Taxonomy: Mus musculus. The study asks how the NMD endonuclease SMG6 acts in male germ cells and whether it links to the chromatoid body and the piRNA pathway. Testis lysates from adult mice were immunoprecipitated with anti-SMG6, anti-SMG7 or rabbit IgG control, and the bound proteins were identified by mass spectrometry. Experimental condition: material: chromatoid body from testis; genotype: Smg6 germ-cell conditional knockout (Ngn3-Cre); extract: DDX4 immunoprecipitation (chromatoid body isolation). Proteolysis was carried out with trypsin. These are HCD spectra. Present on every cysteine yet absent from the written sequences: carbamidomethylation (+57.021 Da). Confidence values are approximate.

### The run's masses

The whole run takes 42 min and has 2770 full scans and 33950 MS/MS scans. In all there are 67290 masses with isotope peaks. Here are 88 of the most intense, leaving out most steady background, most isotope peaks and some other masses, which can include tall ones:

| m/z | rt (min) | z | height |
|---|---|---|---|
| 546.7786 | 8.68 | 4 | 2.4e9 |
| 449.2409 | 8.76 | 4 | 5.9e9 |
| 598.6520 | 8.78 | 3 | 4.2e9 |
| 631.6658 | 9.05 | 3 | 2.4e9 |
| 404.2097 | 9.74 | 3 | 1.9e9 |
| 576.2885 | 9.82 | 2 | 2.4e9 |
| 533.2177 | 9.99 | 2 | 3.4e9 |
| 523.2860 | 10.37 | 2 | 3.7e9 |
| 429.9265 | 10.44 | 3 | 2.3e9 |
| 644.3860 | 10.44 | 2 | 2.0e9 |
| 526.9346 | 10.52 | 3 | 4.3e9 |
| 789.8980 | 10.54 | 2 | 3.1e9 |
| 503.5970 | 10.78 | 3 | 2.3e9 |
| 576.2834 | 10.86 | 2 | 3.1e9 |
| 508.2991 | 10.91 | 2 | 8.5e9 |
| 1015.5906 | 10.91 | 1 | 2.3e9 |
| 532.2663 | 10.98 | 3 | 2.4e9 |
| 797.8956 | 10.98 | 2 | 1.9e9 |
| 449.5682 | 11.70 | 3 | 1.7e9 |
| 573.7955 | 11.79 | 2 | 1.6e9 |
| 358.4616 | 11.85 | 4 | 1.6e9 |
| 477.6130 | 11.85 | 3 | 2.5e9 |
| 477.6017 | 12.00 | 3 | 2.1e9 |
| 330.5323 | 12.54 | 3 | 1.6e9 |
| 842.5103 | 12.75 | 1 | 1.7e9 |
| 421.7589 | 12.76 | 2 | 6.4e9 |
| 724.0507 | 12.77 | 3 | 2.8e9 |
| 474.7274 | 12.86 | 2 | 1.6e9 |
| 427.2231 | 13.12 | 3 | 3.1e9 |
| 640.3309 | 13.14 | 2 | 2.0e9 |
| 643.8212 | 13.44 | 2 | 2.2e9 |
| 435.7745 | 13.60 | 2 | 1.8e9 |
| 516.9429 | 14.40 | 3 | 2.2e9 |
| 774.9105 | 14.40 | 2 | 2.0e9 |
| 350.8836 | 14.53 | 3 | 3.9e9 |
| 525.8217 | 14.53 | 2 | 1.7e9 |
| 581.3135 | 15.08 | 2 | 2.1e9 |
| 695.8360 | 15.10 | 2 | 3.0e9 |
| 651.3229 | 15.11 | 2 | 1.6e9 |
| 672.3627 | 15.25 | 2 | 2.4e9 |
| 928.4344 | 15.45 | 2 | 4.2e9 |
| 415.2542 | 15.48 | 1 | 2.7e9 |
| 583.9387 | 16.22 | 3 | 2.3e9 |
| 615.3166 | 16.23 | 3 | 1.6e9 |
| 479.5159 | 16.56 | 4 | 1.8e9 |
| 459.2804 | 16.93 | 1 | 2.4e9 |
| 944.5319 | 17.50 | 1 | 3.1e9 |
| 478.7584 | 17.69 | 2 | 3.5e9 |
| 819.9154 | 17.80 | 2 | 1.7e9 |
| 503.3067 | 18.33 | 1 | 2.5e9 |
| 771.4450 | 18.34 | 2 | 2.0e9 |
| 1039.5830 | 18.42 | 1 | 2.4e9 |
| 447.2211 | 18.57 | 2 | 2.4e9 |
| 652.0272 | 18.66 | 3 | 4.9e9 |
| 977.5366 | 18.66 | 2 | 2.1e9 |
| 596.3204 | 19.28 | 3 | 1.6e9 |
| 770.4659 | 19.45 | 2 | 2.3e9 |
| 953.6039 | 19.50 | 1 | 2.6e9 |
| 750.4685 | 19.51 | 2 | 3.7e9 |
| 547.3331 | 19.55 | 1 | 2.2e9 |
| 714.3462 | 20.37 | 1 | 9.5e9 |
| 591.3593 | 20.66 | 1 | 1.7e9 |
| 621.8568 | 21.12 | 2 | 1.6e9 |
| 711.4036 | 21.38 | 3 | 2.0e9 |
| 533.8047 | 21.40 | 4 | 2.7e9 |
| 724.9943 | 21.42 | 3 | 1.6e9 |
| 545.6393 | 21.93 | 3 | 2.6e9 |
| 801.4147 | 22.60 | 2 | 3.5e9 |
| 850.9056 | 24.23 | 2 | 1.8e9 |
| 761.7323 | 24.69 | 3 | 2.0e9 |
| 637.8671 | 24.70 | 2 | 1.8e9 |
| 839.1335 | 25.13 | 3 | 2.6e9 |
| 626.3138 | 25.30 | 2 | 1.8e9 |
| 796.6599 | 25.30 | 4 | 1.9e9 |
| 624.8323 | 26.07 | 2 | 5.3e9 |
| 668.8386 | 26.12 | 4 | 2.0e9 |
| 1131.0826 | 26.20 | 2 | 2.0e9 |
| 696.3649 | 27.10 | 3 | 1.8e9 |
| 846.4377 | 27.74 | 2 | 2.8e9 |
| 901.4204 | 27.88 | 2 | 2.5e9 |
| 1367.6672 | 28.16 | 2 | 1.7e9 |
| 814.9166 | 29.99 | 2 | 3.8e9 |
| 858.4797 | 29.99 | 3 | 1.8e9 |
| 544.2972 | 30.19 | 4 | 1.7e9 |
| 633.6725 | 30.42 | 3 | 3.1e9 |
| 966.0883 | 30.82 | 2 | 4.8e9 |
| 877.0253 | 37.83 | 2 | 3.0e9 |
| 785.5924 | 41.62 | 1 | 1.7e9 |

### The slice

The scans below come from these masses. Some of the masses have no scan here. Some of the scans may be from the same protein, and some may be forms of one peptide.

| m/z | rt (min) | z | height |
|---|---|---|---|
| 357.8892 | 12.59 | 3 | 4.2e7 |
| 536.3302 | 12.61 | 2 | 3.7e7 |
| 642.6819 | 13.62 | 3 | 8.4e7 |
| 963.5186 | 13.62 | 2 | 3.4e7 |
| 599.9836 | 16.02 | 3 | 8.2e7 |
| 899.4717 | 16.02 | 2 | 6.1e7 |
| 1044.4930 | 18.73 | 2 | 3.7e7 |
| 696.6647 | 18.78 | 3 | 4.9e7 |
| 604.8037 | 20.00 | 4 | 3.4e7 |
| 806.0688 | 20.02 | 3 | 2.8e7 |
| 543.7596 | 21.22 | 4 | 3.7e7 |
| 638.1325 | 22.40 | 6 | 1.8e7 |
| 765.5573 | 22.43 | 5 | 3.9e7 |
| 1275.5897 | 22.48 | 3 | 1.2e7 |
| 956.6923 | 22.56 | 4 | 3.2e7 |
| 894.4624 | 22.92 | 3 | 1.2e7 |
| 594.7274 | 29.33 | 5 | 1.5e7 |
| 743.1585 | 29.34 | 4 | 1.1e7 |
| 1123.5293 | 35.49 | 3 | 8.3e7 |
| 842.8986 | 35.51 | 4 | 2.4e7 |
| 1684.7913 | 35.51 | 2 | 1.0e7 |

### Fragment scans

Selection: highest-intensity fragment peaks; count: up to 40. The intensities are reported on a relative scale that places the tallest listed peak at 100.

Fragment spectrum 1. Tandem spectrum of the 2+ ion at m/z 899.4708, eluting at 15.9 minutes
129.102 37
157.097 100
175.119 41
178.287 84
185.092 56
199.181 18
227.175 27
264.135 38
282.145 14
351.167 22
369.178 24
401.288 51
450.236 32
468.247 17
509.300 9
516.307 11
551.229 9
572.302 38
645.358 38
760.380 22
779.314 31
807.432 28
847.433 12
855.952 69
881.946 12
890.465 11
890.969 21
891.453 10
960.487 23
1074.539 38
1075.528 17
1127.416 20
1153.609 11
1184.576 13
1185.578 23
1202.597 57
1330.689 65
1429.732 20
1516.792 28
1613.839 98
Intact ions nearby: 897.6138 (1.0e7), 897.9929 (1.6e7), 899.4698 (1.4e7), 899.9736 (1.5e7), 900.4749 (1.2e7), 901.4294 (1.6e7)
Possible sequences:
  SPPSVKQNSLDEDLIR [very strong, 99%]
Explained peaks: 157.097 a2; 175.119 y1; 185.092 b2; 199.181 int. LI-CO; 227.175 int. LI; 264.135 b3-H2O; 282.145 b3; 351.167 b4-H2O; 369.178 b4; 401.288 y3; 450.236 b5-H2O; 468.247 b5; 516.307 y4; 645.358 y5; 760.380 y6; 807.432 y14^2; 847.433 y15-NH3^2; 855.952 y15^2; 890.465 precursor-H2O^2; 890.969 precursor-NH3^2; 960.487 y8; 1074.539 y9; 1184.576 y10-H2O; 1185.578 y10-NH3; 1202.597 y10; 1330.689 y11; 1516.792 y13; 1613.839 y14

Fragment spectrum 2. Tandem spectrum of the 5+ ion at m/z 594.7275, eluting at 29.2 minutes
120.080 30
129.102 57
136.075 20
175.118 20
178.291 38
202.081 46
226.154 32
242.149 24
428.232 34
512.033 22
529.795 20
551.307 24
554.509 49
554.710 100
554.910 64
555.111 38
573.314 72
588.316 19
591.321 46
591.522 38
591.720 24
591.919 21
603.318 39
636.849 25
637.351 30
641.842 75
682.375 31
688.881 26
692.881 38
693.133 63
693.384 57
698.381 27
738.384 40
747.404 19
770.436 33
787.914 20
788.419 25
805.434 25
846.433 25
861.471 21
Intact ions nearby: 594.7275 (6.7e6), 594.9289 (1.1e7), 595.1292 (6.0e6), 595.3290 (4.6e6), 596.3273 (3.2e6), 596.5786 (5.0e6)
Possible sequences:
  SNPKVWNVHSVLNVLHSLVDKSNINR [strong, 90%]
Explained peaks: 175.118 y1; 202.081 b2; 428.232 y11^3; 529.795 y9^2; 554.509 y24^5; 554.710 y24^5+i; 554.910 y24^5+2i; 555.111 y24^5+3i; 573.314 y10^2; 591.321 precursor-NH3^5; 591.522 precursor-NH3^5+i; 591.720 precursor-NH3^5+2i; 591.919 precursor-NH3^5+3i; 603.318 y5; 641.842 y11^2; 682.375 y18^3; 698.381 y12^2; 738.384 b13^2; 787.914 b14^2; 788.419 b14^2+i; 846.433 y7; 861.471 y15^2

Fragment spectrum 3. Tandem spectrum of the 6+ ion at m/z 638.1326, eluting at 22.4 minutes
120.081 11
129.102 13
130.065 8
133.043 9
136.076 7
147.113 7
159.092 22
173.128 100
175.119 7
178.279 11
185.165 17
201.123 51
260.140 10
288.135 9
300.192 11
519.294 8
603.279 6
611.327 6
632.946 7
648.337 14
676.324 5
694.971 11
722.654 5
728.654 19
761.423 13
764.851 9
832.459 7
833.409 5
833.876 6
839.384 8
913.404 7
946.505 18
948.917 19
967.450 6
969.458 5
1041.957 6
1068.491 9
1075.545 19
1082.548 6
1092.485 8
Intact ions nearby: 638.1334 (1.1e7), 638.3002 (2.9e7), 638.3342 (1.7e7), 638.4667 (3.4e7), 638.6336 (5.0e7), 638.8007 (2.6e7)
Possible sequences:
  SLVLQRPQTWGDCVTWACHHWHTQYCNNIR [strong, 90%]
Explained peaks: 133.043 imm. C(cam); 136.076 imm. Y; 159.092 imm. W; 173.128 a2; 175.119 y1; 201.123 b2; 260.140 int. TW-CO; 288.135 int. TW; 300.192 b3; 603.279 y9^2; 632.946 y14^3; 676.324 y5; 694.971 y15^3; 728.654 y16^3; 764.851 y11^2; 839.384 y6; 913.404 y13^2; 948.917 y14^2; 967.450 y7; 1041.957 y15^2; 1068.491 y8; 1092.485 y16^2

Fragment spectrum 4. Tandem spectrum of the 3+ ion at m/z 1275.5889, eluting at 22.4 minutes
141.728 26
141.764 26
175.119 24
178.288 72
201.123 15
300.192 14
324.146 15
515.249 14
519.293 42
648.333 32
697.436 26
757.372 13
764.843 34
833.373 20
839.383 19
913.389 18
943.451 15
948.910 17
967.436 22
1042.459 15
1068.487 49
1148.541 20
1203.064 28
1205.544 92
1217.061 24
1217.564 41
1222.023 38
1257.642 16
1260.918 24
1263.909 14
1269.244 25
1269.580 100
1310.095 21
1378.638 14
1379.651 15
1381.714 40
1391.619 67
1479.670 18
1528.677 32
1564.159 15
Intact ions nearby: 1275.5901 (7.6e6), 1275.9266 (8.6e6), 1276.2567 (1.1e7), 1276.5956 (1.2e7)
Possible sequences:
  SLVLQRPQTWGDCVTWACHHWHTQYCNNIR with an M+1 precursor [strong, 90%]
Explained peaks: 175.119 y1; 201.123 b2; 300.192 b3; 324.146 int. HW; 697.436 b6; 764.843 y11^2; 833.373 y12^2; 839.383 y6; 913.389 y13^2; 948.910 y14^2; 967.436 y7; 1068.487 y8; 1148.541 b19^2; 1205.544 y9; 1217.061 b20^2; 1217.564 b20^2+i; 1222.023 y18^2; 1269.244 precursor-H2O^3; 1269.580 precursor-NH3^3; 1310.095 b21^2; 1378.638 b22^2; 1381.714 b12; 1391.619 y10; 1528.677 y11; 1564.159 y24^2

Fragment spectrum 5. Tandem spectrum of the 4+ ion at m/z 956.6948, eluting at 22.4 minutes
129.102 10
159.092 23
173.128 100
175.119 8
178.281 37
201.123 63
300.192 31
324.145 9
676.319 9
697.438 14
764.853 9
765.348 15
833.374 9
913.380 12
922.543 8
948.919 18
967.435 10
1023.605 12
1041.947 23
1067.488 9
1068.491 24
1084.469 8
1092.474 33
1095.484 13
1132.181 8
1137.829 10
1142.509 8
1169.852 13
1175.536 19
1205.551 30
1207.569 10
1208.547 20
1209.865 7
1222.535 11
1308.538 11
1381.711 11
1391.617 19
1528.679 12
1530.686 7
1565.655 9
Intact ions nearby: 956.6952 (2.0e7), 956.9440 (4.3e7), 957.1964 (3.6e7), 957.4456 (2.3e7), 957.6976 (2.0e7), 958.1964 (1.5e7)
The same neutral mass as scan 3, at another charge and at about the same time. The peaks in common include scan 3's y1, y5, y7, y8, y11^2, y14^2, y15^2 and y16^2.
Possible sequences:
  SLVLQRPQTWGDCVTWACHHWHTQYCNNIR [very strong, 99%]
Explained peaks: 159.092 imm. W; 173.128 a2; 175.119 y1; 201.123 b2; 300.192 b3; 324.145 int. HW; 676.319 y5; 697.438 b6; 764.853 y11^2; 765.348 y11^2+i; 833.374 y12^2; 913.380 y13^2; 922.543 b8; 948.919 y14^2; 967.435 y7; 1023.605 b9; 1041.947 y15^2; 1068.491 y8; 1092.474 y16^2; 1137.829 y26^3; 1175.536 y27^3; 1205.551 y9; 1208.547 y28^3; 1381.711 b12; 1391.617 y10; 1528.679 y11

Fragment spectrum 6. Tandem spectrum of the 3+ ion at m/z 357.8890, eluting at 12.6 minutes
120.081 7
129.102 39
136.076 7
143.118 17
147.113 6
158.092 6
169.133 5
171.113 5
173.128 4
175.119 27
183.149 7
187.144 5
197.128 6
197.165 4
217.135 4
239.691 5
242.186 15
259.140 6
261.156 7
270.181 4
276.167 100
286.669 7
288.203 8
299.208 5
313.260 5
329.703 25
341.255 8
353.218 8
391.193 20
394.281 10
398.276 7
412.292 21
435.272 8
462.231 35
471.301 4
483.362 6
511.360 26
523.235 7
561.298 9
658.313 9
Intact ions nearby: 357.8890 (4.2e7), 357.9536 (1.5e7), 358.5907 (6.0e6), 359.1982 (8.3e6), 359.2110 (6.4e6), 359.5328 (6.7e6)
Possible sequences:
  GIKLVVADTR [very strong, 99%]
Explained peaks: 143.118 a2; 158.092 y1-NH3; 171.113 b2; 175.119 y1; 242.186 int. IK; 259.140 y2-NH3; 270.181 int. VVA; 276.167 y2; 299.208 b3; 341.255 int. KLV; 391.193 y3; 394.281 b4-H2O; 412.292 b4; 462.231 y4; 483.362 a5; 511.360 b5; 561.298 y5

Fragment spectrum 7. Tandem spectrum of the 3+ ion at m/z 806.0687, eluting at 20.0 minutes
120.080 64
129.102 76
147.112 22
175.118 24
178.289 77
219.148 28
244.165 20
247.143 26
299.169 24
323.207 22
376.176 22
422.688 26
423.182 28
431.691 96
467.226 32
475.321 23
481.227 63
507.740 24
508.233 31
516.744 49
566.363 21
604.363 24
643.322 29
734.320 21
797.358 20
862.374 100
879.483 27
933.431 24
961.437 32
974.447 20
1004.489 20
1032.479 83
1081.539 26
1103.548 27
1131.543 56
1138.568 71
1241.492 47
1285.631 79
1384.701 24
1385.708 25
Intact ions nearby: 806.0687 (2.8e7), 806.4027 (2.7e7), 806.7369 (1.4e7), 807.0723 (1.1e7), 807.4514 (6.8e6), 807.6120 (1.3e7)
Possible sequences:
  QNRYDGQVAVFGSDFQEKLSK [very strong, 99%]
Explained peaks: 120.080 imm. F; 129.102 y1-H2O; 147.112 y1; 219.148 int. VF-CO; 247.143 int. VF; 299.169 int. QVA; 422.688 b7-H2O^2; 423.182 b7-NH3^2; 431.691 b7^2; 475.321 y4; 481.227 b8^2; 507.740 b9-H2O^2; 508.233 b9-NH3^2; 516.744 b9^2; 604.363 y5; 643.322 y11^2; 734.320 b6; 862.374 b7; 879.483 y7; 961.437 b8; 1004.489 a9; 1032.479 b9; 1081.539 y9; 1103.548 a10; 1131.543 b10; 1138.568 y10; 1285.631 y11; 1384.701 y12; 1385.708 y12+i

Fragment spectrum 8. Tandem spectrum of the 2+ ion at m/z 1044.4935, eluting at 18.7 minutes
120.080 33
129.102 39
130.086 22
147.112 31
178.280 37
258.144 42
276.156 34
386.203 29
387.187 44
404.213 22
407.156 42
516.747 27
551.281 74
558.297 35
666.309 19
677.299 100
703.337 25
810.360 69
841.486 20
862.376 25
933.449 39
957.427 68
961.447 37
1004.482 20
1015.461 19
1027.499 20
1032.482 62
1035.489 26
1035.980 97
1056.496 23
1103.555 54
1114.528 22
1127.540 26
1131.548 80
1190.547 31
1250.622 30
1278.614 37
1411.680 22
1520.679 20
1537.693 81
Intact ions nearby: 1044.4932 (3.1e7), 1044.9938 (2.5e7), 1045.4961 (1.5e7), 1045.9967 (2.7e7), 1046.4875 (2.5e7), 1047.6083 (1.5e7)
Against scan 7, this peptide measures about 328.21 Da lighter. The peaks in common include scan 7's b7, b8, b9, b9^2, b10 and y1. Moved by the same mass: scan 7's y5 to 276.156 (y2 here), y7 to 551.281 (y4 here), y10 to 810.360 (y7 here), y11 to 957.427 (y8 here), y12 to 1056.496 (y9 here).
Possible sequences:
  QNRYDGQVAVFGSDFQEK [very strong, 99%]
Explained peaks: 120.080 imm. F; 129.102 y1-H2O; 130.086 y1-NH3; 147.112 y1; 258.144 y2-H2O; 276.156 y2; 386.203 y3-H2O; 387.187 y3-NH3; 404.213 y3; 407.156 int. FGSD; 516.747 b9^2; 551.281 y4; 666.309 y5; 677.299 b5; 810.360 y7; 862.376 b7; 933.449 a8; 957.427 y8; 961.447 b8; 1004.482 a9; 1015.461 b9-NH3; 1032.482 b9; 1035.489 precursor-H2O^2; 1035.980 precursor-NH3^2; 1056.496 y9; 1103.555 a10; 1114.528 b10-NH3; 1127.540 y10; 1131.548 b10; 1250.622 a11; 1278.614 b11; 1411.680 y13; 1520.679 b14-NH3; 1537.693 b14

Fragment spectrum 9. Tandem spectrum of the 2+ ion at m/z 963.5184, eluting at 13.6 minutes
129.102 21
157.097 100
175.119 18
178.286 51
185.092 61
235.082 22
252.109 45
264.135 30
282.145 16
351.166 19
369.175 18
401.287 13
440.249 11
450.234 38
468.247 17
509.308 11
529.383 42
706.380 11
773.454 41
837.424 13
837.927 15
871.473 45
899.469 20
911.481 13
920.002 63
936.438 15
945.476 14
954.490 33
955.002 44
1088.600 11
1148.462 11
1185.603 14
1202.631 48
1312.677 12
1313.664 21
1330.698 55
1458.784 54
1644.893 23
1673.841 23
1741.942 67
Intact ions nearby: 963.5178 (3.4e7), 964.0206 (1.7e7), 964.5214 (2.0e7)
Relative to scan 1, the neutral mass is about 128.10 Da heavier. Shared peaks include scan 1's b2, b3, b4 and b5. Moved by the same mass: that scan's y3 to 529.383 (y4 here), y5 to 773.454 (y6 here), y8 to 1088.600 (y9 here), y9 to 1202.631 (y10 here), y10 to 1330.698 (y11 here).
Possible sequences:
  SPPSVKQNSLDEDLIRK [very strong, 99%]
Explained peaks: 129.102 y1-H2O; 157.097 a2; 185.092 b2; 264.135 b3-H2O; 282.145 b3; 351.166 b4-H2O; 369.175 b4; 440.249 a5; 450.234 b5-H2O; 468.247 b5; 509.308 int. PPSVK; 529.383 y4; 706.380 b7-H2O; 773.454 y6; 871.473 y15^2; 911.481 y16-NH3^2; 920.002 y16^2; 955.002 precursor-NH3^2; 1088.600 y9; 1185.603 y10-NH3; 1202.631 y10; 1312.677 y11-H2O; 1313.664 y11-NH3; 1330.698 y11; 1458.784 y12; 1644.893 y14; 1741.942 y15

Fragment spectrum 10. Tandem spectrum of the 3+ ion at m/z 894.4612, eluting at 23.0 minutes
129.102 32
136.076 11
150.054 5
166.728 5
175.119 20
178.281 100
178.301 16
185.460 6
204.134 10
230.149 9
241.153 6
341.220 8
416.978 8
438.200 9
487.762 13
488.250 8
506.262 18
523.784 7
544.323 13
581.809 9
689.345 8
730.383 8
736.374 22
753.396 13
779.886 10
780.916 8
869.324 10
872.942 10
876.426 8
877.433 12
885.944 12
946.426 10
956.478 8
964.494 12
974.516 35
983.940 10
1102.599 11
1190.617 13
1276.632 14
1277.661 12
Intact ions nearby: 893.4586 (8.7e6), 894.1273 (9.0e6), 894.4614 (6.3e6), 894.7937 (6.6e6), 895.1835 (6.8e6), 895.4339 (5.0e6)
Possible sequences:
  QLLHNFPPDQLTSSGAPFWSGPKR with an M+1 precursor [strong, 90%]
Explained peaks: 175.119 y1; 438.200 int. PPDQ; 487.762 y8^2; 544.323 y5; 689.345 y13^2; 736.374 b6-NH3; 753.396 b6; 964.494 y18^2; 974.516 y8; 1102.599 y10; 1190.617 b10; 1276.632 y12

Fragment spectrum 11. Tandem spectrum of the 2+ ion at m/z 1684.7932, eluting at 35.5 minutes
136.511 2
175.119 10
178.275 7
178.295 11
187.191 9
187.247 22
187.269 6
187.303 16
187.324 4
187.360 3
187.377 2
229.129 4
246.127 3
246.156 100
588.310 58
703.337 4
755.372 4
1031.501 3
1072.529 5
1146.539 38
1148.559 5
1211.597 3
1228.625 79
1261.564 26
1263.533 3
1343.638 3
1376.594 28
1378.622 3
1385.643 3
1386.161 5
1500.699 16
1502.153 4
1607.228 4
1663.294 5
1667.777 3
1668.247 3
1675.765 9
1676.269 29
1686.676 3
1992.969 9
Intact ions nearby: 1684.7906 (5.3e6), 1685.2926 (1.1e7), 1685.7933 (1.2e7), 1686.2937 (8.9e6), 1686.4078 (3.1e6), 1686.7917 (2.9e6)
Possible sequences:
  VGPDTERIYDDDFFQNLDGVANALDNIDAR [strong, 90%]
Explained peaks: 175.119 y1; 229.129 y2-NH3; 246.156 y2; 588.310 y5; 703.337 y6; 755.372 b7; 1031.501 b9; 1072.529 y10; 1146.539 b10; 1211.597 y12-NH3; 1228.625 y12; 1261.564 b11; 1343.638 y13; 1376.594 b12; 1385.643 y24^2; 1500.699 y26^2; 1675.765 precursor-H2O^2; 1676.269 precursor-NH3^2; 1992.969 y18

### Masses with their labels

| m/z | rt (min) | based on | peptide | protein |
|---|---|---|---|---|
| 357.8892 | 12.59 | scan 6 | GIKLVVADTR | Uba1 (or a close relative) |
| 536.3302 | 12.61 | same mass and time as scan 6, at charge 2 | GIKLVVADTR | Uba1 (or a close relative) |
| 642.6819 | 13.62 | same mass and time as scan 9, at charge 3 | SPPSVKQNSLDEDLIRK | Uba1 |
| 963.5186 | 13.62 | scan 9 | SPPSVKQNSLDEDLIRK | Uba1 |
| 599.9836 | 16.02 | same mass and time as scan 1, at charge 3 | SPPSVKQNSLDEDLIR | Uba1 |
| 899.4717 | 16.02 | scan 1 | SPPSVKQNSLDEDLIR | Uba1 |
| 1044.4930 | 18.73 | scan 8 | QNRYDGQVAVFGSDFQEK | Uba1 |
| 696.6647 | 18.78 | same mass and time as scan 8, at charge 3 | QNRYDGQVAVFGSDFQEK | Uba1 |
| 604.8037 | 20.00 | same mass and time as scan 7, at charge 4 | QNRYDGQVAVFGSDFQEKLSK | Uba1 |
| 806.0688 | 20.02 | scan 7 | QNRYDGQVAVFGSDFQEKLSK | Uba1 |
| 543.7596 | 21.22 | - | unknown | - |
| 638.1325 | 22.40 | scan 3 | SLVLQRPQTWGDCVTWACHHWHTQYCNNIR | Uba1 |
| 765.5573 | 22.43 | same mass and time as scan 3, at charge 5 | SLVLQRPQTWGDCVTWACHHWHTQYCNNIR | Uba1 |
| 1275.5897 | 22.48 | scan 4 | SLVLQRPQTWGDCVTWACHHWHTQYCNNIR with an M+1 precursor | Uba1 |
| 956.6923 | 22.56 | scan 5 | SLVLQRPQTWGDCVTWACHHWHTQYCNNIR | Uba1 |
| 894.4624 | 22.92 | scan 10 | QLLHNFPPDQLTSSGAPFWSGPKR with an M+1 precursor | Uba1 |
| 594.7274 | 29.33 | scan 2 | SNPKVWNVHSVLNVLHSLVDKSNINR | Eif3l |
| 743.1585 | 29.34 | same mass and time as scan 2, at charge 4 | SNPKVWNVHSVLNVLHSLVDKSNINR | Eif3l |
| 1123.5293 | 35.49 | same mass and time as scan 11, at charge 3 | VGPDTERIYDDDFFQNLDGVANALDNIDAR | Uba1 |
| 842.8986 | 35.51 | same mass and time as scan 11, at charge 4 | VGPDTERIYDDDFFQNLDGVANALDNIDAR | Uba1 |
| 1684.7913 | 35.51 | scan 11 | VGPDTERIYDDDFFQNLDGVANALDNIDAR | Uba1 |

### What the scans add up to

- Scans 1, 3, 4, 5, 6, 7, 8, 9, 10 and 11: 8 peptides of Ubiquitin-like modifier-activating enzyme 1 (Uba1, Q02053). These scans cover residues 183-192, 369-385, 448-468, 552-581 and 694-747 of its 1058 residues. 1 of the peptides could also come from a close relative.